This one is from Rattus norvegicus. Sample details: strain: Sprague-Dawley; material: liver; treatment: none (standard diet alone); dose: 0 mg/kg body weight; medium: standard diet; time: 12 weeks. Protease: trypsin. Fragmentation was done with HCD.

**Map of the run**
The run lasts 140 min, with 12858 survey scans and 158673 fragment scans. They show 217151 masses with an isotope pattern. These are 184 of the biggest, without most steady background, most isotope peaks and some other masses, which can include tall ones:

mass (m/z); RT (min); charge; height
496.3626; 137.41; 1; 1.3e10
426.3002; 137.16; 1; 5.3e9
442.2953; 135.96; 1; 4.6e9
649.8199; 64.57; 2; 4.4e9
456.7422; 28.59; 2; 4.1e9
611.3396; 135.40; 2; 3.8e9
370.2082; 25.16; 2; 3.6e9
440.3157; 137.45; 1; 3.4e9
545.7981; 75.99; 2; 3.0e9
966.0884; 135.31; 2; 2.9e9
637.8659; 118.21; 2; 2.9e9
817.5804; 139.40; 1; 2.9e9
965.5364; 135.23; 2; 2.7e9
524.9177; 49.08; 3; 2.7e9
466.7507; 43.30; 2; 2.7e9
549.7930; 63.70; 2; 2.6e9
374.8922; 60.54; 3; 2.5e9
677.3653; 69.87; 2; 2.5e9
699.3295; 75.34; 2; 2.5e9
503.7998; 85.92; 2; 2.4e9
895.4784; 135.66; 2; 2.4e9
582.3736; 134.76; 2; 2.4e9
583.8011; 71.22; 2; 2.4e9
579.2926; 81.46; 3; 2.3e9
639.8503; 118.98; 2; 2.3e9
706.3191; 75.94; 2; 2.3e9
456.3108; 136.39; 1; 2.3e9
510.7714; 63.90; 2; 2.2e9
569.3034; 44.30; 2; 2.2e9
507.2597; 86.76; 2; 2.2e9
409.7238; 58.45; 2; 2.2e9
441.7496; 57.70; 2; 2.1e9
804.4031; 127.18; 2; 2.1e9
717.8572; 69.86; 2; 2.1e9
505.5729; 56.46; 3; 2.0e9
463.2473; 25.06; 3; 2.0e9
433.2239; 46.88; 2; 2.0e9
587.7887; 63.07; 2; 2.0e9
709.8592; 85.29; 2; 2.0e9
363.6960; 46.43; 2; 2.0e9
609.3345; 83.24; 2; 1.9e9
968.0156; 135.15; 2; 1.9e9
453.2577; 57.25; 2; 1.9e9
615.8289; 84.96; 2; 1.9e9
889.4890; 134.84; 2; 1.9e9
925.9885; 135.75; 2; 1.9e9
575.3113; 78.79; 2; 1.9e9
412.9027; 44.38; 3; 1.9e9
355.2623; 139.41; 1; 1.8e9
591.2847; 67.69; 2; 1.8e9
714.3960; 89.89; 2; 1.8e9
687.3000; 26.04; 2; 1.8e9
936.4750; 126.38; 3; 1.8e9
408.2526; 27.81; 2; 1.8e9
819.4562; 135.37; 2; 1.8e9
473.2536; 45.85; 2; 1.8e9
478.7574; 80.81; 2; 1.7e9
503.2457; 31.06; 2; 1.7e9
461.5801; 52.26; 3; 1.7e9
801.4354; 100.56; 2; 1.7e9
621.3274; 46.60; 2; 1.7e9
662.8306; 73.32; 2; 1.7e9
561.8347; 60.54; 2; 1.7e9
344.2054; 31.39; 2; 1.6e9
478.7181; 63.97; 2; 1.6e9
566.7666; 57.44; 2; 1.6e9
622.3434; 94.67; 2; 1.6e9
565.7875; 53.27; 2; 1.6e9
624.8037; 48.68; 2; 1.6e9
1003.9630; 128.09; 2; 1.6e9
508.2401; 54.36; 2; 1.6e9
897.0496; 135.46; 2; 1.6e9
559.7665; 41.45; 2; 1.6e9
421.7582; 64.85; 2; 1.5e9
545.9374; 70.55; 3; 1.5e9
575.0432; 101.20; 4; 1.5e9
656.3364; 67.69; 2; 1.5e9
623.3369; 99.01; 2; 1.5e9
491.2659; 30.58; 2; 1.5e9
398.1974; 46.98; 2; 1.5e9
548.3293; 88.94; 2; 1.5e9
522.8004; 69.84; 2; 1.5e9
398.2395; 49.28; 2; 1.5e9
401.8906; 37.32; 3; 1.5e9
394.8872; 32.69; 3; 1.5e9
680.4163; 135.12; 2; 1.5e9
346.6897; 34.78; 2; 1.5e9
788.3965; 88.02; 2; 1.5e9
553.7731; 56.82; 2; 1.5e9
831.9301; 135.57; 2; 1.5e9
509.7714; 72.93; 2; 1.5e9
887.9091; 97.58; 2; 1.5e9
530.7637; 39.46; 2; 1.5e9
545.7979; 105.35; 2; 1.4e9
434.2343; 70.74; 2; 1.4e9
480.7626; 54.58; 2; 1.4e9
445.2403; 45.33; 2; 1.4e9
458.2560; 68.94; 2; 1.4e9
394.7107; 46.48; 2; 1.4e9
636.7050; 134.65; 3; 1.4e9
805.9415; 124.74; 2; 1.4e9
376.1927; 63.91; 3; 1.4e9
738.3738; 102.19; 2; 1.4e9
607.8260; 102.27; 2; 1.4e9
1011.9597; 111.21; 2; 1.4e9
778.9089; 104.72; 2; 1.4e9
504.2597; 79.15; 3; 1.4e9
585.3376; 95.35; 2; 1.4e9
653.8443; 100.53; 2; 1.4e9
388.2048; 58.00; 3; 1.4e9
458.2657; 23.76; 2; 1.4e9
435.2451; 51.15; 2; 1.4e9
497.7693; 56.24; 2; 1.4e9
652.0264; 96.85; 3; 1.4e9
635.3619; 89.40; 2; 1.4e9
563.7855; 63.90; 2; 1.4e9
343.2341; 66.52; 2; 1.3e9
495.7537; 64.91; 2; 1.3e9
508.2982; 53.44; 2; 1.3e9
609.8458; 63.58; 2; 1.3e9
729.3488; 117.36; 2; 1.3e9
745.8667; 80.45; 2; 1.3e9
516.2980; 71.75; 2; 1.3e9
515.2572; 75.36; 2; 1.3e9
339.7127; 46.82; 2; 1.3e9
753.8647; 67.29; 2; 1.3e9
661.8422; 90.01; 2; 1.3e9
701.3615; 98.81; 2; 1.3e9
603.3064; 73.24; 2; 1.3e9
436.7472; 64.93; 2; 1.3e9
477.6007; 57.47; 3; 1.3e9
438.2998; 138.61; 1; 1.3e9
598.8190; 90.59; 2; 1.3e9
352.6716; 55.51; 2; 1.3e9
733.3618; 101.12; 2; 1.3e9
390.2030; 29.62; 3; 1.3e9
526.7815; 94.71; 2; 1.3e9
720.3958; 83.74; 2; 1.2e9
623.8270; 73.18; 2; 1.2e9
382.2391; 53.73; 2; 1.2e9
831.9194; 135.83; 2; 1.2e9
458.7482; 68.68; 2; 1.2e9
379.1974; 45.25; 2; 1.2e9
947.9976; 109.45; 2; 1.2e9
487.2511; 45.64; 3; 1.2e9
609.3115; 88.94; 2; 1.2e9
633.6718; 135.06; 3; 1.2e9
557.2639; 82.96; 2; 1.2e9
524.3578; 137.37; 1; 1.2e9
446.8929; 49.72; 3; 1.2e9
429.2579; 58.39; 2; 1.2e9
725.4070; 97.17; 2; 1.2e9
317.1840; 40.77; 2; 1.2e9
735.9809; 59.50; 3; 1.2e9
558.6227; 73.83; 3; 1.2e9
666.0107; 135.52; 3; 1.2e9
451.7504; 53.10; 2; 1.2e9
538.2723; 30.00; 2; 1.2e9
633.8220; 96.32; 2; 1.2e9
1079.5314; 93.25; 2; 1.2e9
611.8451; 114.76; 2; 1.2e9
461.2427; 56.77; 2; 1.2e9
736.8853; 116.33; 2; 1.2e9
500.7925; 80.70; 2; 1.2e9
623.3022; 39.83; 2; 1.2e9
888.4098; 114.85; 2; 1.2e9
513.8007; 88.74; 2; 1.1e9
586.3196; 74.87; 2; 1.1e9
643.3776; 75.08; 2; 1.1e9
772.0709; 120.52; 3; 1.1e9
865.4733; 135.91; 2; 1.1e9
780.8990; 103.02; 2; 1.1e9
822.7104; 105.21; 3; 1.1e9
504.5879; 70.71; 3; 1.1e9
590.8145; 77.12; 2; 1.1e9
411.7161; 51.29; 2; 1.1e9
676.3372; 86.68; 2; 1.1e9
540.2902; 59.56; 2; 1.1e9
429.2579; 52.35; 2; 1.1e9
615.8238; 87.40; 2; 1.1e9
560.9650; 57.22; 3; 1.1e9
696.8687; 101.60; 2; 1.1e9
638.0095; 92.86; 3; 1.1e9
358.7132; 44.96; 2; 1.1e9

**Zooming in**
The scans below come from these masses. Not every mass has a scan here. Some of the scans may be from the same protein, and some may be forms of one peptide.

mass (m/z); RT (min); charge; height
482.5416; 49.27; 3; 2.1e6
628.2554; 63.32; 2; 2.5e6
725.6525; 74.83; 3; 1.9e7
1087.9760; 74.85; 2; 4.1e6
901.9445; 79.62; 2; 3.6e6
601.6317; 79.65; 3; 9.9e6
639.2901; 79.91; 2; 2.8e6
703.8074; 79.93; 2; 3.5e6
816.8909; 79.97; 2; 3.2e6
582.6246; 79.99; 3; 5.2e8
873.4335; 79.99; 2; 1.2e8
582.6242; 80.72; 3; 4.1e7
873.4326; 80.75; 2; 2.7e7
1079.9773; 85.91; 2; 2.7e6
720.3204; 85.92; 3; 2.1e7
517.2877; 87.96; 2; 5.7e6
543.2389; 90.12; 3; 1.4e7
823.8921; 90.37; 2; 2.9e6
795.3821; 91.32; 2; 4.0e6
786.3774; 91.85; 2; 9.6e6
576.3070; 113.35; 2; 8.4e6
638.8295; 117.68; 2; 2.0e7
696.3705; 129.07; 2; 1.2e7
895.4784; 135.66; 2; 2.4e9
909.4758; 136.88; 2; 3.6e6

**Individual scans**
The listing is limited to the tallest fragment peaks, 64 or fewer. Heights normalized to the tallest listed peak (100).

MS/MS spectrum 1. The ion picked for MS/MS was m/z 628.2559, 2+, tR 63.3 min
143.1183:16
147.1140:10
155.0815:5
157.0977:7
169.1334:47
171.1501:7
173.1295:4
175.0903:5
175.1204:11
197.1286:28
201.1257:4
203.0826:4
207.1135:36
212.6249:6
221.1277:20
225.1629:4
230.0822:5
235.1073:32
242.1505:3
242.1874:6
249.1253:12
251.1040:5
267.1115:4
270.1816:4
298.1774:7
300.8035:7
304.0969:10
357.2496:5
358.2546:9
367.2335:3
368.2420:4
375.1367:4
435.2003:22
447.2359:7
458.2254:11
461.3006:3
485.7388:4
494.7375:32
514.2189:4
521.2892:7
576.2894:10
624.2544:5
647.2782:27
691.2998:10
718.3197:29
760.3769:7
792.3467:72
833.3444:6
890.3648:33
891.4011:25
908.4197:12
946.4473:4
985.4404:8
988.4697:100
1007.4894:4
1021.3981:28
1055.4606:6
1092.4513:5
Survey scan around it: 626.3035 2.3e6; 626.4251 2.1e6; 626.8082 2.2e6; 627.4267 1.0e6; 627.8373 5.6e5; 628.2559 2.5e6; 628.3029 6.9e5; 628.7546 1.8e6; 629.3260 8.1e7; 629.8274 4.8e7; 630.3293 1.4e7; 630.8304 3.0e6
What each peak is:
- 175.1204: y1 +R
- 435.2003: y3 +YD(-18.01)
- 647.2782: y5 +PD
- 718.3197: y6 +A
- 833.3444: y7 +D
- 890.3648: y8 +G
- 1021.3981: y9 +M
- 1092.4513: y10 +A
- 235.1073: b2 +YA
- 207.1135: a2
- 304.0969: int. MGD
- 375.1367: int. AMGD
Likeliest peptide: YAMGDAPDYD(-18.01)R (good)
From: Glutathione S-transferase Mu 1 (Gstm1, P04905)

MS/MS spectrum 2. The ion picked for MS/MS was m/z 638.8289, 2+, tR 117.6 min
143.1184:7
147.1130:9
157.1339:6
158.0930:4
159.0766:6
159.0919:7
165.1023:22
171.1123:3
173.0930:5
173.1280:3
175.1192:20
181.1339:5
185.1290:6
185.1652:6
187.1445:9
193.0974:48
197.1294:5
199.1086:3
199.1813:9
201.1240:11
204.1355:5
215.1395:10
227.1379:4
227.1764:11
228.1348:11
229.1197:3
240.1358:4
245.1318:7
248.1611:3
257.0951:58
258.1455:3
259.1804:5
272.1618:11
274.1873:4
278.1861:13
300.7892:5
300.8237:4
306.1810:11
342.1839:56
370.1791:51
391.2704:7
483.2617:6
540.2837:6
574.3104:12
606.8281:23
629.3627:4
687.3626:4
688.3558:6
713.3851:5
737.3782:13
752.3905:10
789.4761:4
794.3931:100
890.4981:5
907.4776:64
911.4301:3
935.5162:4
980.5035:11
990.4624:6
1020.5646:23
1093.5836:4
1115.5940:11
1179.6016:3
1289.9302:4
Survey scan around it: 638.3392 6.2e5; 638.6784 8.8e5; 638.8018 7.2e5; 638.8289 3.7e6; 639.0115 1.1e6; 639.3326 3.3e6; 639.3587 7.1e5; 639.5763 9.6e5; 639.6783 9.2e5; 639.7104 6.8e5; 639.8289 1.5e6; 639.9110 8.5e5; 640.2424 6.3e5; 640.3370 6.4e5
What each peak is:
- 175.1192: y1 +R
- 274.1873: y2 +V
- 574.3104: y4 +WN
- 737.3782: y5 +Y
- 794.3931: y6 +G
- 907.4776: y7 +L
- 1020.5646: y8 +I
- 257.0951: b2 +(+27.99)-PM
- 370.1791: b3 +I
- 483.2617: b4 +L
- 540.2837: b5 +G
- 158.0930: y1-NH3
- 342.1839: a3
- 143.1184: int. LG-CO
- 171.1123: int. LG
- 199.1813: int. IL-CO
- 227.1764: int. IL
- 245.1318: int. MI
- 159.0919: immonium W
Likeliest peptide: (+27.99)-PMILGYWNVR (fair)
From: Glutathione S-transferase Mu 1 (Gstm1, P04905), if the peptide is right

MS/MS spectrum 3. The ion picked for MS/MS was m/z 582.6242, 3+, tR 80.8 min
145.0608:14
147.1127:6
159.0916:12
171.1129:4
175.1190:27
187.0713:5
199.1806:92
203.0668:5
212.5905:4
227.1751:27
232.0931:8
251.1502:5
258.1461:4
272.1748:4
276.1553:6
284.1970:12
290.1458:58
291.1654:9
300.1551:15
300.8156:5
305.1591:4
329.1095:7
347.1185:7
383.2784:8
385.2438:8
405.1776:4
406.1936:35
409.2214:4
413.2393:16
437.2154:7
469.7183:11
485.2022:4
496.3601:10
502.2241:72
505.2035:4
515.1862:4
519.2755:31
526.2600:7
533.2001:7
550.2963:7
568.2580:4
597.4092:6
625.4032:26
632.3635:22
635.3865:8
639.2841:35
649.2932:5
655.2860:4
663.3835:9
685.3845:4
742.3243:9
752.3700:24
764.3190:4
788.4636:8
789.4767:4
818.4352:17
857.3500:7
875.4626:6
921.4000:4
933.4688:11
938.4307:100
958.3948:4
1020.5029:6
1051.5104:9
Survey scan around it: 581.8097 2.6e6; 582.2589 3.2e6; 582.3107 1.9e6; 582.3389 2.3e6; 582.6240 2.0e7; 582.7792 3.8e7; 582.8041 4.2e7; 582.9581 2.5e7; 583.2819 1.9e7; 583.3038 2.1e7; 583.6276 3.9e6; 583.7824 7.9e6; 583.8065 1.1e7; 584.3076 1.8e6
What each peak is: no ion series assigned
Likeliest peptide: unknown

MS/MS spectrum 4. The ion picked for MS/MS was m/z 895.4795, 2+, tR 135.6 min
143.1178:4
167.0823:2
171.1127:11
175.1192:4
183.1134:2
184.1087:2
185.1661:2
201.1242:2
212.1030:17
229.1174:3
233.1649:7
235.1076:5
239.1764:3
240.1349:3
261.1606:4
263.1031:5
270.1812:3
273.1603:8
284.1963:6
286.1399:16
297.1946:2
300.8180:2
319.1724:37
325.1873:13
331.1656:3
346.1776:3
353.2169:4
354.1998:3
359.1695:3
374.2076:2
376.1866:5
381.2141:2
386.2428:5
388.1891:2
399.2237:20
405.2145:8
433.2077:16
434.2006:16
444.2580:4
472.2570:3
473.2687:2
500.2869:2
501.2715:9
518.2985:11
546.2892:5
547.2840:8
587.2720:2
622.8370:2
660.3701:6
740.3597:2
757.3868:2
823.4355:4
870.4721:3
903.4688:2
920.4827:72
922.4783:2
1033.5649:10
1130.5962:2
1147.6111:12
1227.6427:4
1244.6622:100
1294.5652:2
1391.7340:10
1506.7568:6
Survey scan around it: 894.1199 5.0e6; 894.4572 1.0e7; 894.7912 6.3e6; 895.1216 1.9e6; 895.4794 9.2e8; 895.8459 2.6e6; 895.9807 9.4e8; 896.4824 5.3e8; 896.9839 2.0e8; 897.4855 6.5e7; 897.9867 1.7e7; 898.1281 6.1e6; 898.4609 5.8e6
What each peak is:
- 175.1192: y1 +R
- 319.1724: y3 +GS
- 434.2006: y4 +D
- 547.2840: y5 +I
- 660.3701: y6 +L
- 823.4355: y7 +Y
- 920.4827: y8 +P
- 1033.5649: y9 +L
- 1147.6111: y10 +N
- 1244.6622: y11 +P
- 622.8370: y11(2+)
- 1391.7340: y12 +F
- 1506.7568: y13 +D
- 171.1127: b2 +LG
- 284.1963: b3 +L
- 399.2237: b4 +D
- 546.2892: b5 +F
- 757.3868: b7 +PN
- 870.4721: b8 +L
- 1130.5962: b10 +PY
- 1227.6427: y11-NH3
- 381.2141: b4-H2O
- 740.3597: b7-NH3
- 143.1178: a2
- 518.2985: a5
- 184.1087: int. PN-CO
- 201.1242: int. LD-CO
- 212.1030: int. PN
- 229.1174: int. LD
- 235.1076: int. DF-CO
- 263.1031: int. DF
- 286.1399: int. GLD
- 325.1873: int. PNL
- 359.1695: int. FPN
- 374.2076: int. LPY
- 376.1866: int. LDF
- 433.2077: int. GLDF
- 472.2570: int. FPNL
Likeliest peptide: LGLDFPNLPYLIDGSR (firm)
From: Glutathione S-transferase Mu 1 (Gstm1, P04905)

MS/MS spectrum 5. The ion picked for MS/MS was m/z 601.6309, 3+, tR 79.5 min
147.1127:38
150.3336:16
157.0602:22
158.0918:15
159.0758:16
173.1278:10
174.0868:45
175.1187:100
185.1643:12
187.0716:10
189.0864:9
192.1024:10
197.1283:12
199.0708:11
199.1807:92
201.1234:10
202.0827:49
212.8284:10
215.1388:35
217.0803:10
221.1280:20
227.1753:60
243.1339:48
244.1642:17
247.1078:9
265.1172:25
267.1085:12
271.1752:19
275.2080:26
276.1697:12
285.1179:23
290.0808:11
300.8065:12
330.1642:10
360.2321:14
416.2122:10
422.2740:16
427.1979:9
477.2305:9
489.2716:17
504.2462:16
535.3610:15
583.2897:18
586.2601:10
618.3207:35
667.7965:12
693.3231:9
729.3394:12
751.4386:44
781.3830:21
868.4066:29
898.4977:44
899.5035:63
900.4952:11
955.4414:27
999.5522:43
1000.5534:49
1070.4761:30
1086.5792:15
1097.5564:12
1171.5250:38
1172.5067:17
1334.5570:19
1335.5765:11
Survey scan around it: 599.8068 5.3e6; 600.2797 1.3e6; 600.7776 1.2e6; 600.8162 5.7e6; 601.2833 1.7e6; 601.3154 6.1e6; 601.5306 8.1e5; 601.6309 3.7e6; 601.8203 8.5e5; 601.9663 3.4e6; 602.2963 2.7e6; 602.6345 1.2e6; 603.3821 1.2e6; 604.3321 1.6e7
What each peak is:
- 175.1187: y1 +R
- 360.2321: y2 +K(+57.02)
- 489.2716: y3 +E
- 618.3207: y4 +E
- 781.3830: y5 +Y
- 868.4066: y6 +S
- 955.4414: y7 +S
- 1070.4761: y8 +D
- 1171.5250: y9 +T
- 586.2601: y9(2+)
- 667.7965: y10(2+) +Y
- 227.1753: b2 +LL
- 158.0918: y1-NH3
- 199.1807: a2
Likeliest peptide: LLLEYTDSSYEEK(+57.02)R (fair)
From: Glutathione S-transferase Mu 1 (Gstm1, P04905) (or a close relative), if the peptide is right

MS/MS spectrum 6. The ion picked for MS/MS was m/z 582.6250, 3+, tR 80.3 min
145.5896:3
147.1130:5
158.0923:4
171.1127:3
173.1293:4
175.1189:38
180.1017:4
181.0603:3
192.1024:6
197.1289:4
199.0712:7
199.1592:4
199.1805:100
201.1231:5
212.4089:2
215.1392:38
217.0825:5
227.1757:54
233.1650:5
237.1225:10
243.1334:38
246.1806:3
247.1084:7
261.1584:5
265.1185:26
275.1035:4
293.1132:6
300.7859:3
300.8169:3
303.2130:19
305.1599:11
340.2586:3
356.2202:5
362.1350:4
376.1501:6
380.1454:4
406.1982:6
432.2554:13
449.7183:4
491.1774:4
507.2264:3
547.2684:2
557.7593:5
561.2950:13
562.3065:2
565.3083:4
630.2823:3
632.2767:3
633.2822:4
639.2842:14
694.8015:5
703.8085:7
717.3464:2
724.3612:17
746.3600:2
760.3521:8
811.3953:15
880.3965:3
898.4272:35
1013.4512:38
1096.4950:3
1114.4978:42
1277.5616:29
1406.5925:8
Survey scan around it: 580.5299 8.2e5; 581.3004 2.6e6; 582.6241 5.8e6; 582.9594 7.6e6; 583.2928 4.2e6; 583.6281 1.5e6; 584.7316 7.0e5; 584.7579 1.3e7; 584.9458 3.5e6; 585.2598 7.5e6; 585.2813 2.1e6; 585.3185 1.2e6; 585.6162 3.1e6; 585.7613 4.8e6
What each peak is:
- 175.1189: y1 +R
- 303.2130: y2 +K
- 432.2554: y3 +E
- 561.2950: y4 +E
- 724.3612: y5 +Y
- 811.3953: y6 +S
- 406.1982: y6(2+)
- 898.4272: y7 +S
- 449.7183: y7(2+)
- 1013.4512: y8 +D
- 507.2264: y8(2+)
- 1114.4978: y9 +T
- 557.7593: y9(2+)
- 1277.5616: y10 +Y
- 639.2842: y10(2+)
- 1406.5925: y11 +E
- 703.8085: y11(2+)
- 760.3521: y12(2+) +L
- 227.1757: b2 +LL
- 340.2586: b3 +L
- 158.0923: y1-NH3
- 1096.4950: y9-H2O
- 630.2823: y10-H2O(2+)
- 694.8015: y11-H2O(2+)
- 199.1805: a2
- 199.0712: int. TD-H2O
- 215.1392: int. LE-CO
- 217.0825: int. TD
- 237.1225: int. YT-CO
- 243.1334: int. LE
- 247.1084: int. YT-H2O
- 265.1185: int. YT
- 275.1035: int. EY-H2O
- 293.1132: int. EY
- 356.2202: int. LLE
- 362.1350: int. YTD-H2O
- 380.1454: int. YTD
Likeliest peptide: LLLEYTDSSYEEKR (firm)
From: Glutathione S-transferase Mu 1 (Gstm1, P04905) (or a close relative)

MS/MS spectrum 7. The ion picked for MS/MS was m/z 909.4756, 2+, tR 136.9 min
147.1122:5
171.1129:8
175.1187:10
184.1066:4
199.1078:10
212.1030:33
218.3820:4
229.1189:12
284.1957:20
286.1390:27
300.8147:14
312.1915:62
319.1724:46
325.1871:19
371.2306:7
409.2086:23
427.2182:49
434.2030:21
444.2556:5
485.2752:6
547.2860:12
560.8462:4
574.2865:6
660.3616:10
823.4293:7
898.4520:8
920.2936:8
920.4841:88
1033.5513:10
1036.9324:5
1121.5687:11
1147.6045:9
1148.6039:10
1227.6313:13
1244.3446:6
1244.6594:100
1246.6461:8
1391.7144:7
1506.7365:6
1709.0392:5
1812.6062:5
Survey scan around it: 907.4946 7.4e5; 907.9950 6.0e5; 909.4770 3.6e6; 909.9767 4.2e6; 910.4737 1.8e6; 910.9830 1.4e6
Relative to scan 4, the neutral mass is about 27.99 Da heavier. Shared peaks include scan 4's y4, y5, y6, y7, y8, y10, y11 and y12. Moved by the same mass: that scan's b2 to 199.1078, b3 to 312.1915, b4 to 427.2182, b5 to 574.2865.
What each peak is:
- 175.1187: y1 +R
- 319.1724: y3 +GS
- 434.2030: y4 +D
- 547.2860: y5 +I
- 660.3616: y6 +L
- 823.4293: y7 +Y
- 920.4841: y8 +P
- 1147.6045: y10 +NL
- 1244.6594: y11 +P
- 1391.7144: y12 +F
- 199.1078: b2 +(+27.99)-LG
- 312.1915: b3 +L
- 427.2182: b4 +D
- 574.2865: b5 +F
- 1227.6313: y11-NH3
- 409.2086: b4-H2O
- 171.1129: a2
- 284.1957: a3
- 184.1066: int. PN-CO
- 212.1030: int. PN
- 229.1189: int. LD
- 286.1390: int. GLD
- 325.1871: int. PNL
- 1148.6039: y10 isotope
Likeliest peptide: (+27.99)-LGLDFPNLPYLIDGSR (good)
From: Glutathione S-transferase Mu 1 (Gstm1, P04905)

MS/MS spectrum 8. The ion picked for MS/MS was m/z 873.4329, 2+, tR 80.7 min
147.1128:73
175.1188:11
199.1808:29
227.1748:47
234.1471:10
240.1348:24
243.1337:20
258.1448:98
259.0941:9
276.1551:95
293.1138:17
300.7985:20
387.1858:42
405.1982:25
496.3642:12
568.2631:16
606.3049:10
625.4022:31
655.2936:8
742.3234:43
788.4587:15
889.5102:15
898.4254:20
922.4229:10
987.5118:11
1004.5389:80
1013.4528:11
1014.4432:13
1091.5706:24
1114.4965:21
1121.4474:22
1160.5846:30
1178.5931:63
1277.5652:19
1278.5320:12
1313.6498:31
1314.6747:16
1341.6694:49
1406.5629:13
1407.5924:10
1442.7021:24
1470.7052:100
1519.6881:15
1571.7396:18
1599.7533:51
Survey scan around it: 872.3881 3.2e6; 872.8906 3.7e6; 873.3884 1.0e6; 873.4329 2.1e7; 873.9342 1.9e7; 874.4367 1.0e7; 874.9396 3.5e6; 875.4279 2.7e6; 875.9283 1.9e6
What each peak is:
- 147.1128: y1 +K
- 276.1551: y2 +E
- 405.1982: y3 +E
- 568.2631: y4 +Y
- 655.2936: y5 +S
- 742.3234: y6 +S
- 1121.4474: y9 +YTD
- 496.3642: b4
- 625.4022: b5 +E
- 788.4587: b6 +Y
- 889.5102: b7 +T
- 1004.5389: b8 +D
- 1091.5706: b9 +S
- 1178.5931: b10 +S
- 1341.6694: b11 +Y
- 1470.7052: b12 +E
- 1599.7533: b13 +E
- 258.1448: y2-H2O
- 387.1858: y3-H2O
- 1571.7396: y13-H2O
- 987.5118: b8-NH3
- 1160.5846: b10-H2O
- 199.1808: int. LL-CO
- 227.1748: int. LL
- 243.1337: int. LE
- 259.0941: int. EE
- 293.1138: int. EY
Likeliest peptide: RLLLEYTDSSYEEK (firm)
From: Glutathione S-transferase Mu 1 (Gstm1, P04905) (or a close relative)

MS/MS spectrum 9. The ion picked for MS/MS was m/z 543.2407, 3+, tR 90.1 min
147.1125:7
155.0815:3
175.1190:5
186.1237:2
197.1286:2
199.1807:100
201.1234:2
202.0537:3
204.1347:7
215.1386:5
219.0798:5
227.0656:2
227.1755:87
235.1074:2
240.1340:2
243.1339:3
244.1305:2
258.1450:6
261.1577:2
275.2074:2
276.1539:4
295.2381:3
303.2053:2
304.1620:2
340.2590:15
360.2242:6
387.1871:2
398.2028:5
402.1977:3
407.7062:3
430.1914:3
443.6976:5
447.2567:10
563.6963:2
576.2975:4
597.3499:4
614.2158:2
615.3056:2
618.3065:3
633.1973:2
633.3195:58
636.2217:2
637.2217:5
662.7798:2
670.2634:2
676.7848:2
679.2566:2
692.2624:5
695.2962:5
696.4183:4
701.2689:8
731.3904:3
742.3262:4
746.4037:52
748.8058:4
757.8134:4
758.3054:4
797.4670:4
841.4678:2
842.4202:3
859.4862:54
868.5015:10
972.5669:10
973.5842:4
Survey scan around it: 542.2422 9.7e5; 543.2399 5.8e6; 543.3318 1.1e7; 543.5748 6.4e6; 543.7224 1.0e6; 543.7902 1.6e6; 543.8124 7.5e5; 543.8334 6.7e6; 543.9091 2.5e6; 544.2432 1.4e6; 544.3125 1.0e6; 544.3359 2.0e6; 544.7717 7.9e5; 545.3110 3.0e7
Relative to scan 8, this peptide measures about 118.15 Da lighter. The peaks in common include that scan's y1, y2 and y6.
What each peak is:
- 147.1125: y1 +K
- 276.1539: y2 +E
- 742.3262: y6
- 701.2689: y11(2+)
- 757.8134: y12(2+) +L
- 227.1755: b2 +LL
- 340.2590: b3 +L
- 258.1450: y2-H2O
- 387.1871: y3-H2O
- 636.2217: y10-NH3(2+)
- 692.2624: y11-H2O(2+)
- 748.8058: y12-H2O(2+)
- 199.1807: a2
Likeliest peptide: LLLEYTDSSYEEK, carrying a calcium ion in place of two protons (+37.947 Da) at an undetermined site (good)
From: Glutathione S-transferase Mu 1 (Gstm1, P04905) (or a close relative)

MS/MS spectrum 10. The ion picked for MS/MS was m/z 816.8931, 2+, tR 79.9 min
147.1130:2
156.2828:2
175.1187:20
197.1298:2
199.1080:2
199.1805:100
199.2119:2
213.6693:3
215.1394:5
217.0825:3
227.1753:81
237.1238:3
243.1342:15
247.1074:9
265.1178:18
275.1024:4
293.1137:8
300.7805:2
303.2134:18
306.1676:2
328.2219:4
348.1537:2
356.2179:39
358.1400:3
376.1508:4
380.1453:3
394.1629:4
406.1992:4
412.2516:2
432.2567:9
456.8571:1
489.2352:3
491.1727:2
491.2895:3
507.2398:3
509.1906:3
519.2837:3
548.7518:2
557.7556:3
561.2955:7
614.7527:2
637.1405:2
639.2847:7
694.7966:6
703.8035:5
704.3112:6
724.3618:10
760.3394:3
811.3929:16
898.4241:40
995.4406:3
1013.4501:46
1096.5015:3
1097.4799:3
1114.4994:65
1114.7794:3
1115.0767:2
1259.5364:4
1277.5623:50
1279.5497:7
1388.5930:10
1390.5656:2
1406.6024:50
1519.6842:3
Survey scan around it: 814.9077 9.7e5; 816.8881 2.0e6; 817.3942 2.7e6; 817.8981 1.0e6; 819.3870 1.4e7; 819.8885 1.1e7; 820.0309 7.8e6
Relative to scan 6, the neutral mass is about 113.08 Da lighter. The two peak together, so the shorter may have broken off the longer in the ion source. The peaks in common include scan 6's y8, y9, y9(2+), y10, y10(2+), y11, y11(2+) and y12(2+).
What each peak is:
- 175.1187: y1 +R
- 303.2134: y2 +K
- 432.2567: y3 +E
- 561.2955: y4 +E
- 724.3618: y5 +Y
- 811.3929: y6 +S
- 406.1992: y6(2+)
- 898.4241: y7 +S
- 1013.4501: y8 +D
- 1114.4994: y9 +T
- 557.7556: y9(2+)
- 1277.5623: y10 +Y
- 639.2847: y10(2+)
- 1406.6024: y11 +E
- 703.8035: y11(2+)
- 1519.6842: y12 +L
- 760.3394: y12(2+)
- 227.1753: b2 +LL
- 356.2179: b3 +E
- 519.2837: b4 +Y
- 995.4406: y8-H2O
- 1097.4799: y9-NH3
- 548.7518: y9-H2O(2+)
- 1388.5930: y11-H2O
- 694.7966: y11-H2O(2+)
- 199.1805: a2
- 328.2219: a3
- 491.2895: a4
- 215.1394: int. LE-CO
- 217.0825: int. TD
- 237.1238: int. YT-CO
- 243.1342: int. LE
- 247.1074: int. YT-H2O
- 265.1178: int. YT
- 275.1024: int. EY-H2O
- 293.1137: int. EY
- 376.1508: int. EYT-H2O
- 380.1453: int. YTD
- 394.1629: int. EYT
- 509.1906: int. EYTD
- 704.3112: y11(2+) isotope
Likeliest peptide: LLEYTDSSYEEKR (firm)
From: Glutathione S-transferase Mu 1 (Gstm1, P04905) (or a close relative)

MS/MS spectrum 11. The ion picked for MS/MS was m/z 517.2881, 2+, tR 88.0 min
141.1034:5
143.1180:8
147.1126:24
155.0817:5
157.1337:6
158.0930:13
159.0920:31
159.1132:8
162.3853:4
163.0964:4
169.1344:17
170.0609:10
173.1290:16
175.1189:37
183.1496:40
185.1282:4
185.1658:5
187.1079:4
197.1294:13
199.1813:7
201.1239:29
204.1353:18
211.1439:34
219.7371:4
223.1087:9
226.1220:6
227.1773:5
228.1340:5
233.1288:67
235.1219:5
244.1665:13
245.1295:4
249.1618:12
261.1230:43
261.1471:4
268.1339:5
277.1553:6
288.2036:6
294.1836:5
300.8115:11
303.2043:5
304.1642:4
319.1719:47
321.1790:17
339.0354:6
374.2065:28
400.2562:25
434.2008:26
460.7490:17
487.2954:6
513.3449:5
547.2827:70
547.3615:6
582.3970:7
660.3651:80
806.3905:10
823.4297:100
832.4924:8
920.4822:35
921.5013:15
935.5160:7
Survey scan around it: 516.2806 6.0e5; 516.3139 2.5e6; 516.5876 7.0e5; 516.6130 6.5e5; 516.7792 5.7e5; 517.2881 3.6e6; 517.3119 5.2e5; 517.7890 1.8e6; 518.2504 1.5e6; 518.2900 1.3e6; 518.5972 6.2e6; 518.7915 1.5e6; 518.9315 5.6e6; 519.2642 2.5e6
Compared with scan 4, the neutral mass is about 756.38 Da lighter. Recurring here: scan 4's y1, y3, y4, y5, y6, y7 and y8. Shifted by that mass: scan 4's b10 to 374.2065 (b3 here).
What each peak is:
- 175.1189: y1 +R
- 319.1719: y3 +GS
- 434.2008: y4 +D
- 547.2827: y5 +I
- 660.3651: y6 +L
- 823.4297: y7 +Y
- 920.4822: y8 +P
- 460.7490: y8(2+)
- 211.1439: b2 +LP
- 374.2065: b3 +Y
- 487.2954: b4 +L
- 158.0930: y1-NH3
- 183.1496: a2
- 199.1813: int. LI-CO
- 227.1773: int. LI
- 233.1288: int. PY-CO
- 249.1618: int. YL-CO
- 261.1230: int. PY
- 277.1553: int. YL
Likeliest peptide: LPYLIDGSR (firm)
From: Glutathione S-transferase Mu 1 (Gstm1, P04905)

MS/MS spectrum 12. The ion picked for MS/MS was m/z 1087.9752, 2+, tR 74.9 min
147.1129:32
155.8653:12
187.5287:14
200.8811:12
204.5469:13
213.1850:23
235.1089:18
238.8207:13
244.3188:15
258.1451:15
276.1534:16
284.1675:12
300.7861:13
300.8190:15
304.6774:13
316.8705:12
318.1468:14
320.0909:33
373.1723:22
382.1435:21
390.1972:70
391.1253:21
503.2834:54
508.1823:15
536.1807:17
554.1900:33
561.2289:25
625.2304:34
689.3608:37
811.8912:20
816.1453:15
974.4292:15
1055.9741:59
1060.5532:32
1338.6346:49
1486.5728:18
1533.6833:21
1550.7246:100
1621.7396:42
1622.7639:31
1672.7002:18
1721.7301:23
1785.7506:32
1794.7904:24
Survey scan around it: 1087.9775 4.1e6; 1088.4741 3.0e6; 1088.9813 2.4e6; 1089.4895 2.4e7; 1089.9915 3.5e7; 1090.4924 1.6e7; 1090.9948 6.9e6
What each peak is:
- 147.1129: y1 +K
- 276.1534: y2 +E
- 390.1972: y3 +N
- 503.2834: y4 +L
- 689.3608: y5 +W
- 1060.5532: y8 +RSQ
- 1338.6346: y10 +YD
- 1550.7246: y12 +PD
- 1621.7396: y13 +A
- 235.1089: b2 +YA
- 382.1435: b3 +M(+15.99)
- 554.1900: b5 +GD
- 625.2304: b6 +A
- 1486.5728: b13
- 1785.7506: b15 +WL
- 258.1451: y2-H2O
- 373.1723: y3-NH3
- 1533.6833: y12-NH3
- 318.1468: b3-CH4SO
- 536.1807: b5-H2O
- 561.2289: b6-CH4SO
- 1055.9741: precursor-CH4SO(2+)
- 320.0909: int. M(+15.99)GD
- 391.1253: int. AM(+15.99)GD
Likeliest peptide: YAM(+15.99)GDAPDYDRSQWLNEK (firm)
From: Glutathione S-transferase Mu 1 (Gstm1, P04905)

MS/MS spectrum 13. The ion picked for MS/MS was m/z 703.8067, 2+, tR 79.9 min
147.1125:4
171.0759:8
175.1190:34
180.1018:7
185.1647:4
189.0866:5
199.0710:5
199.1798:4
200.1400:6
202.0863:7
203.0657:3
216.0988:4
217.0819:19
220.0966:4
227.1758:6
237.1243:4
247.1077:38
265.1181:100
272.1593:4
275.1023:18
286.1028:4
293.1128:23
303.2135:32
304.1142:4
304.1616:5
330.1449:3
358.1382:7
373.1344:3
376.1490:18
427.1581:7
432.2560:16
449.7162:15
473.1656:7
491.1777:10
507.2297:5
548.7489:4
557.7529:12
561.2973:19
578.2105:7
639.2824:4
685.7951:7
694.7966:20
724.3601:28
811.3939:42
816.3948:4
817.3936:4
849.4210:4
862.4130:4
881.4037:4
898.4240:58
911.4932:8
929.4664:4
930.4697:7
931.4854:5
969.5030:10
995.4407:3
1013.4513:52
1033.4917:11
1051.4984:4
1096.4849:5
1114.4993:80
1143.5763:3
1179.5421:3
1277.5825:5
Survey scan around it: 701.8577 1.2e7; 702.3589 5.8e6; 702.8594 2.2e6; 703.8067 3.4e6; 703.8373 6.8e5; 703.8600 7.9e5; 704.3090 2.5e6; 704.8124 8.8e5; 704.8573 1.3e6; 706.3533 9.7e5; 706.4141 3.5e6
Compared with scan 10, the neutral mass is about 226.17 Da lighter. The peaks in common include scan 10's y4, y5, y6, y7, y8, y9, y9(2+) and y10(2+). Moved by the same mass: that scan's b4 to 293.1128 (b2 here).
What each peak is:
- 175.1190: y1 +R
- 303.2135: y2 +K
- 432.2560: y3 +E
- 561.2973: y4 +E
- 724.3601: y5 +Y
- 811.3939: y6 +S
- 898.4240: y7 +S
- 449.7162: y7(2+)
- 1013.4513: y8 +D
- 507.2297: y8(2+)
- 1114.4993: y9 +T
- 557.7529: y9(2+)
- 639.2824: y10(2+) +Y
- 293.1128: b2 +EY
- 881.4037: y7-NH3
- 995.4407: y8-H2O
- 1096.4849: y9-H2O
- 548.7489: y9-H2O(2+)
- 275.1023: b2-H2O
- 376.1490: b3-H2O
- 491.1777: b4-H2O
- 578.2105: b5-H2O
- 265.1181: a2
- 694.7966: precursor-H2O(2+)
- 189.0866: int. TD-CO
- 199.0710: int. TD-H2O
- 203.0657: int. DS
- 217.0819: int. TD
- 286.1028: int. TDS-H2O
- 304.1142: int. TDS
Likeliest peptide: EYTDSSYEEKR (firm)
From: Glutathione S-transferase Mu 1 (Gstm1, P04905) (or a close relative)

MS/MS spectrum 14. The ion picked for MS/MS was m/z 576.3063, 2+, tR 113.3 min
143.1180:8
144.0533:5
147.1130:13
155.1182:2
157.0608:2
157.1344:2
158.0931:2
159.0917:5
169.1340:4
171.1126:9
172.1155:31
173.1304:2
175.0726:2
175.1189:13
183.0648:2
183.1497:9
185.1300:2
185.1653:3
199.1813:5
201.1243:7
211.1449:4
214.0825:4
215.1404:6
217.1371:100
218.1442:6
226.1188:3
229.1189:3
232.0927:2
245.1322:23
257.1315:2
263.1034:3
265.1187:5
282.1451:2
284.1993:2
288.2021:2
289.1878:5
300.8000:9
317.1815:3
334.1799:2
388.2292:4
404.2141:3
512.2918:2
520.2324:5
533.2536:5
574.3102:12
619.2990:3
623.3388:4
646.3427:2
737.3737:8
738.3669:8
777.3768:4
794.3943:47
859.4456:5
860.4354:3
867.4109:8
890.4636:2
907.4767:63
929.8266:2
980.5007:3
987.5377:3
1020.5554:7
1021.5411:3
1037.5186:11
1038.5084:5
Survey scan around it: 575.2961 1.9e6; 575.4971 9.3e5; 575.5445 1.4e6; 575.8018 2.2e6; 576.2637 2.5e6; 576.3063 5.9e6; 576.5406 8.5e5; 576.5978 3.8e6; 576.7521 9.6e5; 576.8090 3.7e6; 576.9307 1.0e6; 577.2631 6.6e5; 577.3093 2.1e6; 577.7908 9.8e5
What each peak is:
- 175.1189: y1 +R
- 388.2292: y3 +NV
- 574.3102: y4 +W
- 737.3737: y5 +Y
- 794.3943: y6 +G
- 907.4767: y7 +L
- 1020.5554: y8 +I
- 245.1322: b2 +MI
- 158.0931: y1-NH3
- 217.1371: a2
- 143.1180: int. LG-CO
- 171.1126: int. LG
- 284.1993: int. ILG
- 159.0917: immonium W
Likeliest peptide: MILGYWNVR (firm)
From: Glutathione S-transferase Mu 1 (Gstm1, P04905)

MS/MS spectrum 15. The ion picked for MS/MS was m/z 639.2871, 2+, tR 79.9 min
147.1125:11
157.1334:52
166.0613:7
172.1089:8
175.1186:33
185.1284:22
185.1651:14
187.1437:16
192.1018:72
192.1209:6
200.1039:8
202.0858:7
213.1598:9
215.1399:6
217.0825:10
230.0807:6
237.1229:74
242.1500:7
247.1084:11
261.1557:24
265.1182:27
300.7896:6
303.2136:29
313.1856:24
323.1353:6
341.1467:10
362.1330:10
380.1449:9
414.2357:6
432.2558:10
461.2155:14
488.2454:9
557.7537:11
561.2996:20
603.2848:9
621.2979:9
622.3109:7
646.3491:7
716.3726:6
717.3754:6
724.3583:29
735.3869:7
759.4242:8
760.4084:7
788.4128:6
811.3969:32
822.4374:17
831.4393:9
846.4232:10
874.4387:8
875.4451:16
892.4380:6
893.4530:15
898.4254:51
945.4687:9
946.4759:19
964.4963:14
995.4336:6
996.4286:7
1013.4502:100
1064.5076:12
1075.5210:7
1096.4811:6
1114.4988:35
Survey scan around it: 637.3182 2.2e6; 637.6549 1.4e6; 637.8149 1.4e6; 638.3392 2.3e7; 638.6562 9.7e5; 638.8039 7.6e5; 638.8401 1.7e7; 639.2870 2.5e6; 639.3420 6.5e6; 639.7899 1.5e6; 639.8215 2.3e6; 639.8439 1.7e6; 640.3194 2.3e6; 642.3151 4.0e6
Against scan 13, this peptide measures about 129.04 Da lighter. The two peak together, so the shorter may have broken off the longer in the ion source. Shared peaks include that scan's y3, y4, y5, y6, y7, y8, y9 and y9(2+).
What each peak is:
- 175.1186: y1 +R
- 303.2136: y2 +K
- 432.2558: y3 +E
- 561.2996: y4 +E
- 724.3583: y5 +Y
- 811.3969: y6 +S
- 898.4254: y7 +S
- 1013.4502: y8 +D
- 1114.4988: y9 +T
- 557.7537: y9(2+)
- 265.1182: b2 +YT
- 380.1449: b3 +D
- 995.4336: y8-H2O
- 996.4286: y8-NH3
- 1096.4811: y9-H2O
- 247.1084: b2-H2O
- 362.1330: b3-H2O
- 237.1229: a2
- 217.0825: int. TD
Likeliest peptide: YTDSSYEEKR (firm)
From: Glutathione S-transferase Mu 1 (Gstm1, P04905) (or a close relative)

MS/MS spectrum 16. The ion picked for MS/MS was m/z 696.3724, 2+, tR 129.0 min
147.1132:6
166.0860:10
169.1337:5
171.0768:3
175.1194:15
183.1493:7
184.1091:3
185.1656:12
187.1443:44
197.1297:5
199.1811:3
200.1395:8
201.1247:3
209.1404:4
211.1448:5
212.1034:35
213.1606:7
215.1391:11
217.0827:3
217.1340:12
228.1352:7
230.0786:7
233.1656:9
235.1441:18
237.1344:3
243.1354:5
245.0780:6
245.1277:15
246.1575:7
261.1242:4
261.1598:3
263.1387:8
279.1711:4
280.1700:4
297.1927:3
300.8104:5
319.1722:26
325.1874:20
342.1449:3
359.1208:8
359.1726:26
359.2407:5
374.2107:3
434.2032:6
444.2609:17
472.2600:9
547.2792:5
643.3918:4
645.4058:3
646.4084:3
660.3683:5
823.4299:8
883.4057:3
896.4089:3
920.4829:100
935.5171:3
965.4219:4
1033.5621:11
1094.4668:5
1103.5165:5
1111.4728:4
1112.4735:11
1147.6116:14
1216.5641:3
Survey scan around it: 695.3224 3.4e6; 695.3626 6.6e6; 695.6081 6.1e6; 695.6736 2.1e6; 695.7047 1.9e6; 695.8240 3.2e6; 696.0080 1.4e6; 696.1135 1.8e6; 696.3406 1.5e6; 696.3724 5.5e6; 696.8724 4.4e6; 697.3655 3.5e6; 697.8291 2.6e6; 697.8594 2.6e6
Against scan 11, the neutral mass is about 358.17 Da heavier. Recurring here: that scan's y1, y3, y4, y5, y6, y7 and y8.
What each peak is:
- 175.1194: y1 +R
- 319.1722: y3 +GS
- 434.2032: y4 +D
- 547.2792: y5 +I
- 660.3683: y6 +L
- 823.4299: y7 +Y
- 920.4829: y8 +P
- 1033.5621: y9 +L
- 1147.6116: y10 +N
- 245.1277: b2 +FP
- 359.1726: b3 +N
- 472.2600: b4 +L
- 342.1449: b3-NH3
- 217.1340: a2
- 444.2609: a4
- 183.1493: int. LP-CO
- 184.1091: int. PN-CO
- 200.1395: int. NL-CO
- 211.1448: int. LP
- 212.1034: int. PN
- 228.1352: int. NL
- 261.1242: int. PY
- 325.1874: int. PNL
- 374.2107: int. LPY
Likeliest peptide: FPNLPYLIDGSR (firm)
From: Glutathione S-transferase Mu 1 (Gstm1, P04905)

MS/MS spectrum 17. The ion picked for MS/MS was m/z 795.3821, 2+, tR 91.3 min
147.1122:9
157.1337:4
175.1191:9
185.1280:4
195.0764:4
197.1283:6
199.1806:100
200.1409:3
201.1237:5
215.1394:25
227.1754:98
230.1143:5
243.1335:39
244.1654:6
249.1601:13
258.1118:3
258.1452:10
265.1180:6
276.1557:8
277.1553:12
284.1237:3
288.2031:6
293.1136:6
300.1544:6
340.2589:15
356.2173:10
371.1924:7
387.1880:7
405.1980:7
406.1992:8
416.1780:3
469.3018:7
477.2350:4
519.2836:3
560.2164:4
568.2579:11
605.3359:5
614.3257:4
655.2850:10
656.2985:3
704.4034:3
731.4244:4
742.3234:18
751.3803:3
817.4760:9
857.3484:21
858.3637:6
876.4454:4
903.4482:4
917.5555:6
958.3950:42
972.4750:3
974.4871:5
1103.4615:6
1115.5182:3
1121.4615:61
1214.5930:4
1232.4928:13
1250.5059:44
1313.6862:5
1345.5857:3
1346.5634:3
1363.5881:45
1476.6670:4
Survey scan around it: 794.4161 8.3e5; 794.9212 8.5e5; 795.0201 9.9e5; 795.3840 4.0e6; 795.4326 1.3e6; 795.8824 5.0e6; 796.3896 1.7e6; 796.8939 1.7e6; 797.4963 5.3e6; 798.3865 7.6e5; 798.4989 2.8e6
Relative to scan 9, this peptide measures about 37.95 Da lighter. Recurring here: scan 9's b2, b3, y1, y2 and y6.
What each peak is:
- 147.1122: y1 +K
- 276.1557: y2 +E
- 405.1980: y3 +E
- 568.2579: y4 +Y
- 655.2850: y5 +S
- 742.3234: y6 +S
- 857.3484: y7 +D
- 958.3950: y8 +T
- 1121.4615: y9 +Y
- 1250.5059: y10 +E
- 1363.5881: y11 +L
- 1476.6670: y12 +L
- 227.1754: b2 +LL
- 340.2589: b3 +L
- 469.3018: b4 +E
- 258.1452: y2-H2O
- 387.1880: y3-H2O
- 1103.4615: y9-H2O
- 1232.4928: y10-H2O
- 1345.5857: y11-H2O
- 1346.5634: y11-NH3
- 199.1806: a2
- 215.1394: int. LE-CO
- 243.1335: int. LE
- 265.1180: int. YT
- 293.1136: int. EY
- 356.2173: int. LLE
- 406.1992: int. LEY
- 519.2836: int. LLEY
Likeliest peptide: LLLEYTDSSYEEK (firm)
From: Glutathione S-transferase Mu 1 (Gstm1, P04905) (or a close relative)

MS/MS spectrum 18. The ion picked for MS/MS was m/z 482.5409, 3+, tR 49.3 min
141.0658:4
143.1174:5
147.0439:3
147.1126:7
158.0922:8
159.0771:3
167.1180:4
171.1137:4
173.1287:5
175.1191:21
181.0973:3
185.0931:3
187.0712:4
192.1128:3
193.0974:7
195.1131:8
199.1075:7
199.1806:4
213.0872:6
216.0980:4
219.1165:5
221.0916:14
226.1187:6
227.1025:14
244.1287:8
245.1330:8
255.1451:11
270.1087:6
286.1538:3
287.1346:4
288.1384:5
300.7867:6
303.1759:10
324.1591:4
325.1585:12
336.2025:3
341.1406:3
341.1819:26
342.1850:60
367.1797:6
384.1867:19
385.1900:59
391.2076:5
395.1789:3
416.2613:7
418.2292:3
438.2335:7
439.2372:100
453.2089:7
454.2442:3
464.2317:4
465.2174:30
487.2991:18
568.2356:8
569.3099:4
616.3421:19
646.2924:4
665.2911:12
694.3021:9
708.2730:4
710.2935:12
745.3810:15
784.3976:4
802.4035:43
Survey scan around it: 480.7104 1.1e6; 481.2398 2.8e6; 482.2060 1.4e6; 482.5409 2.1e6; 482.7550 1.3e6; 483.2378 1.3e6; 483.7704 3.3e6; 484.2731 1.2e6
What each peak is:
- 175.1191: y1 +R
- 453.2089: y3 +YD
- 568.2356: y4 +D
- 665.2911: y5 +P
- 391.2076: b3 +RYA
- 710.2935: b6 +M(+15.99)GD
- 158.0922: y1-NH3
- 646.2924: b6-CH4SO
Likeliest peptide: RYAM(+15.99)GDAPDYDR (good)
From: Glutathione S-transferase Mu 1 (Gstm1, P04905)

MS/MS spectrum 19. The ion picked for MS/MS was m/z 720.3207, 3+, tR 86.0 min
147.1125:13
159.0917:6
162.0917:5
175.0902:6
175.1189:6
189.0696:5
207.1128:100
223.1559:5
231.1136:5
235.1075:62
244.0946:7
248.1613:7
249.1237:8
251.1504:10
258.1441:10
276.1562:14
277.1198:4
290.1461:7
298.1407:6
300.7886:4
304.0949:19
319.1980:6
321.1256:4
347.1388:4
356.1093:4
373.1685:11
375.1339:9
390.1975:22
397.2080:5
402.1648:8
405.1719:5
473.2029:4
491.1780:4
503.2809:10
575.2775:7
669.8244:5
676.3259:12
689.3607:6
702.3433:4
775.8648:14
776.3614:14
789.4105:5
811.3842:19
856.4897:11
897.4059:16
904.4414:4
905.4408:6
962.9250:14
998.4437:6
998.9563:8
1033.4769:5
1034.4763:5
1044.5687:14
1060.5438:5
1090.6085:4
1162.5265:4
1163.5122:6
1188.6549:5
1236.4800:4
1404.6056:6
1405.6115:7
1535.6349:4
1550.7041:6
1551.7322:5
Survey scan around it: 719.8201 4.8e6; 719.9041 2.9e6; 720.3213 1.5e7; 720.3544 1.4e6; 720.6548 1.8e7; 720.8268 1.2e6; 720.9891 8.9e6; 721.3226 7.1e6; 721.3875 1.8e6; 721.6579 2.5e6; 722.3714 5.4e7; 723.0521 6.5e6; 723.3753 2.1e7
Against scan 12, this peptide measures about 16.00 Da lighter. Shared peaks include that scan's b2, y1, y2, y3, y4, y5 and y8.
What each peak is:
- 147.1125: y1 +K
- 276.1562: y2 +E
- 390.1975: y3 +N
- 503.2809: y4 +L
- 689.3607: y5 +W
- 1060.5438: y8 +RSQ
- 669.8244: y10(2+) +YD
- 775.8648: y12(2+) +PD
- 811.3842: y13(2+) +A
- 897.4059: y15(2+) +GD
- 962.9250: y16(2+) +M
- 998.4437: y17(2+) +A
- 235.1075: b2 +YA
- 258.1441: y2-H2O
- 373.1685: y3-NH3
- 207.1128: a2
- 189.0696: int. MG
- 244.0946: int. NE
- 304.0949: int. MGD
- 375.1339: int. AMGD
- 491.1780: int. PDYD
- 159.0917: immonium W
- 776.3614: y12(2+) isotope
Likeliest peptide: YAMGDAPDYDRSQWLNEK (firm)
From: Glutathione S-transferase Mu 1 (Gstm1, P04905)
Likely co-fragmented peptide: EFEEDLTGIDDR, 2+, precursor 719.82. Ions: y1 175.1189, b2 277.1198, y2 290.1461, y3 405.1719, y5 575.2775, y6 676.3259, y7 789.4105, y8 904.4414, y9 1033.4769, y10 1162.5265

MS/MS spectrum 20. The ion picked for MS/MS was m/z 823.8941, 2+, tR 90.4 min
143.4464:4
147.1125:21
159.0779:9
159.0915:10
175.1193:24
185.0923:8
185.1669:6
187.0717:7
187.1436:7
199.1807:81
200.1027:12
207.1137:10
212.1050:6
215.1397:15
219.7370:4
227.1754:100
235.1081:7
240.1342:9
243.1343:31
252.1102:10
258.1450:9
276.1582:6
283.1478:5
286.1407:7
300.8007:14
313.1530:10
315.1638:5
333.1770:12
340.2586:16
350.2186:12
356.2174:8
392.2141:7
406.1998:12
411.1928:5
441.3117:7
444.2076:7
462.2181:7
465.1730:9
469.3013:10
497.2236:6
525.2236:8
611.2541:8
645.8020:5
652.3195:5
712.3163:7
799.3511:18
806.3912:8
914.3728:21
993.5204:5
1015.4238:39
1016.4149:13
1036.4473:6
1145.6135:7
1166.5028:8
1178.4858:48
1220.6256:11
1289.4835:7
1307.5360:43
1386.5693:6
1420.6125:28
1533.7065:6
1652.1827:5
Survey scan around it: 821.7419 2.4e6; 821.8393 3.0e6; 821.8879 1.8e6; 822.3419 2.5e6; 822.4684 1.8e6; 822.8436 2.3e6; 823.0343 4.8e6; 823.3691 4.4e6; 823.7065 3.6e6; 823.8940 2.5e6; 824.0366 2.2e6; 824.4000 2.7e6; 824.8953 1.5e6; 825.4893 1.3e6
Compared with scan 17, the neutral mass is about 57.02 Da heavier. The peaks in common include that scan's b2, b3, b4 and y1. Moved by the same mass: that scan's y2 to 333.1770, y3 to 462.2181, y5 to 712.3163, y6 to 799.3511, y7 to 914.3728.
What each peak is:
- 147.1125: y1 +K
- 333.1770: y2 +E(+57.02)
- 462.2181: y3 +E
- 712.3163: y5 +SY
- 799.3511: y6 +S
- 914.3728: y7 +D
- 1015.4238: y8 +T
- 1178.4858: y9 +Y
- 1307.5360: y10 +E
- 1420.6125: y11 +L
- 1533.7065: y12 +L
- 227.1754: b2 +LL
- 340.2586: b3 +L
- 469.3013: b4 +E
- 315.1638: y2-H2O
- 444.2076: y3-H2O
- 199.1807: a2
- 215.1397: int. LE-CO
- 243.1343: int. LE
- 356.2174: int. LLE
- 406.1998: int. LEY
Likeliest peptide: LLLEYTDSSYEE(+57.02)K (tentative); alternatively LLLEYTDSSYE(+57.02)EK (speculative)
The peaks do not settle the modification site.
From: Glutathione S-transferase Mu 1 (Gstm1, P04905) (or a close relative), if the peptide is right

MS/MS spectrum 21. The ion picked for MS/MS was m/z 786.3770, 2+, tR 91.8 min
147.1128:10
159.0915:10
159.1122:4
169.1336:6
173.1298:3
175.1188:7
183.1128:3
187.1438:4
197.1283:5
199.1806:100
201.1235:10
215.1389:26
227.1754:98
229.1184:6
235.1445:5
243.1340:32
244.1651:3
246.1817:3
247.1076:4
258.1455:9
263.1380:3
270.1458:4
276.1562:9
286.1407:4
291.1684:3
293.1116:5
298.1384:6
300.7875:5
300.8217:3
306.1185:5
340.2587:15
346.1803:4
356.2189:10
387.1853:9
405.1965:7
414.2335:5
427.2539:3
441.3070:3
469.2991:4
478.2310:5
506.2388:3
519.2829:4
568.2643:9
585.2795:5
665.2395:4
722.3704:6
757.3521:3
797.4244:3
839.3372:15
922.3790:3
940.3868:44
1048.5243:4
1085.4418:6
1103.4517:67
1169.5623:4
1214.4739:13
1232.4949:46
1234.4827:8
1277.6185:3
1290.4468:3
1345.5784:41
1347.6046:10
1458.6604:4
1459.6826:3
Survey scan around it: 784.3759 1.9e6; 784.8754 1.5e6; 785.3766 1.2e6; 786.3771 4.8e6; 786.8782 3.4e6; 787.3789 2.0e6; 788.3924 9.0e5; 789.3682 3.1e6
Compared with scan 17, the neutral mass is about 18.01 Da lighter. The peaks in common include scan 17's b2, b3, b4, y1, y2, y3 and y4. Shifted by that mass: that scan's y7 to 839.3372, y8 to 940.3868, y9 to 1103.4517, y10 to 1232.4949, y11 to 1345.5784.
What each peak is:
- 147.1128: y1 +K
- 276.1562: y2 +E
- 405.1965: y3 +E
- 568.2643: y4 +Y
- 839.3372: y7 +D(-18.01)SS
- 940.3868: y8 +T
- 1103.4517: y9 +Y
- 1232.4949: y10 +E
- 1345.5784: y11 +L
- 1458.6604: y12 +L
- 227.1754: b2 +LL
- 340.2587: b3 +L
- 469.2991: b4 +E
- 258.1455: y2-H2O
- 387.1853: y3-H2O
- 922.3790: y8-H2O
- 1085.4418: y9-H2O
- 1214.4739: y10-H2O
- 199.1806: a2
- 441.3070: a4
- 215.1389: int. LE-CO
- 243.1340: int. LE
- 293.1116: int. EY
- 356.2189: int. LLE
- 519.2829: int. LLEY
Likeliest peptide: LLLEYTD(-18.01)SSYEEK (tentative); alternatively LLLEYTDS(-18.01)SYEEK (speculative); alternatively LLLEYTDSS(-18.01)YEEK (speculative)
The peaks do not settle the modification site.
From: Glutathione S-transferase Mu 1 (Gstm1, P04905) (or a close relative)

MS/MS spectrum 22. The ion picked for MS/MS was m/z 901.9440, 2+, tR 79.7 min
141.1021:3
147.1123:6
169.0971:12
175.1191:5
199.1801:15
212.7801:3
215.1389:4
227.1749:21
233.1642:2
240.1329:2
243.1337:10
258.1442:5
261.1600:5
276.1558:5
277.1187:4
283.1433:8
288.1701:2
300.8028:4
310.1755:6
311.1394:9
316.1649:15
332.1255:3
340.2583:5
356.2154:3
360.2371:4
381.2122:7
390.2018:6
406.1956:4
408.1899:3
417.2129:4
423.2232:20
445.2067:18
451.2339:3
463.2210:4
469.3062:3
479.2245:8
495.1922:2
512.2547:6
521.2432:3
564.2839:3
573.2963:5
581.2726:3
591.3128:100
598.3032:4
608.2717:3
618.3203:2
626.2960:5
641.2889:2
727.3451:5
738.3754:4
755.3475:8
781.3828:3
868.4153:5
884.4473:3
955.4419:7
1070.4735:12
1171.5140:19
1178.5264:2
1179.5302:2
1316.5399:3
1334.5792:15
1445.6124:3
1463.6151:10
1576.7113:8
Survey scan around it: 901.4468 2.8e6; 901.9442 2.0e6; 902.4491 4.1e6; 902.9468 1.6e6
Compared with scan 6, this peptide measures about 57.02 Da heavier. Recurring here: that scan's b2, b3 and y1. Moved by the same mass: that scan's y2 to 360.2371, y4 to 618.3203, y5 to 781.3828, y6 to 868.4153, y7 to 955.4419.
What each peak is:
- 175.1191: y1 +R
- 360.2371: y2 +K(+57.02)
- 618.3203: y4 +EE
- 781.3828: y5 +Y
- 868.4153: y6 +S
- 955.4419: y7 +S
- 1070.4735: y8 +D
- 1171.5140: y9 +T
- 1334.5792: y10 +Y
- 1463.6151: y11 +E
- 1576.7113: y12 +L
- 227.1749: b2 +LL
- 340.2583: b3 +L
- 469.3062: b4 +E
- 1445.6124: y11-H2O
- 199.1801: a2
- 356.2154: int. LLE
- 406.1956: int. LEY
Likeliest peptide: LLLEYTDSSYEEK(+57.02)R (fair)
From: Glutathione S-transferase Mu 1 (Gstm1, P04905) (or a close relative), if the peptide is right

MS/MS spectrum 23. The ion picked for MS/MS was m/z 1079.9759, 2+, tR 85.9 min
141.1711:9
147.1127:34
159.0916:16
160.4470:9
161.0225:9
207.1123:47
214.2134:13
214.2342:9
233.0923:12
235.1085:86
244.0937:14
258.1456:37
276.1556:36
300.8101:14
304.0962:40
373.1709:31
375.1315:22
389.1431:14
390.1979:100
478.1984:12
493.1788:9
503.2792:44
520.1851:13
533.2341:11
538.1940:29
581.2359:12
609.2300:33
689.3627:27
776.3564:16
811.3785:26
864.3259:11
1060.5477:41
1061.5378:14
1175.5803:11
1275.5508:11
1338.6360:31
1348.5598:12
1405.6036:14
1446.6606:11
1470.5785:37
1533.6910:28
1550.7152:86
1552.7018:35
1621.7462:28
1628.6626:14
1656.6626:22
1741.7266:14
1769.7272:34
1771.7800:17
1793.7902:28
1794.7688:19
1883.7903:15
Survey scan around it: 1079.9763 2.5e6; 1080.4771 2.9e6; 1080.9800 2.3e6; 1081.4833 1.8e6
Same neutral mass as scan 19, in a different charge state and at about the same time. Shared peaks include scan 19's b2, y1, y2, y3, y4, y5, y8 and y13(2+).
What each peak is:
- 147.1127: y1 +K
- 276.1556: y2 +E
- 390.1979: y3 +N
- 503.2792: y4 +L
- 689.3627: y5 +W
- 1060.5477: y8 +RSQ
- 1175.5803: y9 +D
- 1338.6360: y10 +Y
- 1550.7152: y12 +PD
- 1621.7462: y13 +A
- 811.3785: y13(2+)
- 1793.7902: y15 +GD
- 235.1085: b2 +YA
- 538.1940: b5 +MGD
- 609.2300: b6 +A
- 1470.5785: b13
- 1656.6626: b14 +W
- 1769.7272: b15 +L
- 1883.7903: b16 +N
- 258.1456: y2-H2O
- 373.1709: y3-NH3
- 1533.6910: y12-NH3
- 520.1851: b5-H2O
- 207.1123: a2
- 581.2359: a6
- 1628.6626: a14
- 244.0937: int. NE
- 304.0962: int. MGD
- 375.1315: int. AMGD
- 159.0916: immonium W
Likeliest peptide: YAMGDAPDYDRSQWLNEK (firm)
From: Glutathione S-transferase Mu 1 (Gstm1, P04905)

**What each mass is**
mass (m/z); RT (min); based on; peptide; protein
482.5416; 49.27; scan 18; RYAM(+15.99)GDAPDYDR; Gstm1
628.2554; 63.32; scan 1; YAMGDAPDYD(-18.01)R; Gstm1
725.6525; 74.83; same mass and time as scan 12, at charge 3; YAM(+15.99)GDAPDYDRSQWLNEK; Gstm1
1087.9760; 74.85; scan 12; YAM(+15.99)GDAPDYDRSQWLNEK; Gstm1
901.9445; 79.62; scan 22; LLLEYTDSSYEEK(+57.02)R (uncertain); Gstm1 (or a close relative), if the peptide is right
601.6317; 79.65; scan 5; LLLEYTDSSYEEK(+57.02)R (uncertain); Gstm1 (or a close relative), if the peptide is right
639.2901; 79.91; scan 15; YTDSSYEEKR; Gstm1 (or a close relative)
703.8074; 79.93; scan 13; EYTDSSYEEKR; Gstm1 (or a close relative)
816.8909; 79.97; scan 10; LLEYTDSSYEEKR; Gstm1 (or a close relative)
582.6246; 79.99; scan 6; LLLEYTDSSYEEKR; Gstm1 (or a close relative)
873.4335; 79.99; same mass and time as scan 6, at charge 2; LLLEYTDSSYEEKR; Gstm1 (or a close relative)
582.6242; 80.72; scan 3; unassigned; -
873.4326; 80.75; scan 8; RLLLEYTDSSYEEK; Gstm1 (or a close relative)
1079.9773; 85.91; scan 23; YAMGDAPDYDRSQWLNEK; Gstm1
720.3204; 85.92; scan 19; YAMGDAPDYDRSQWLNEK; Gstm1
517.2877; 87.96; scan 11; LPYLIDGSR; Gstm1
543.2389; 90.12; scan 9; LLLEYTDSSYEEK + a calcium ion in place of two protons (+37.947 Da) (site open); Gstm1 (or a close relative)
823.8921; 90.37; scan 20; LLLEYTDSSYEE(+57.02)K (uncertain); Gstm1 (or a close relative), if the peptide is right
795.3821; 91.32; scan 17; LLLEYTDSSYEEK; Gstm1 (or a close relative)
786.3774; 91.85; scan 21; LLLEYTD(-18.01)SSYEEK (site uncertain); Gstm1 (or a close relative)
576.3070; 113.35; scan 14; MILGYWNVR; Gstm1
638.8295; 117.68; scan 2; (+27.99)-PMILGYWNVR (uncertain); Gstm1, if the peptide is right
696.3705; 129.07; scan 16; FPNLPYLIDGSR; Gstm1
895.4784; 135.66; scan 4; LGLDFPNLPYLIDGSR; Gstm1
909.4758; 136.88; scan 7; (+27.99)-LGLDFPNLPYLIDGSR; Gstm1

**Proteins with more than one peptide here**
- Scans 1, 4, 6, 7, 8, 9, 10, 11, 12, 13, 14, 15, 16, 17, 18, 19, 21 and 23: 13 peptides of Glutathione S-transferase Mu 1 (Gstm1, P04905). These scans cover residues 3-11, 18-50 and 53-68 of its 218 residues. 6 of the peptides could also come from a close relative. Scans 2, 5, 20 and 22 may belong here too.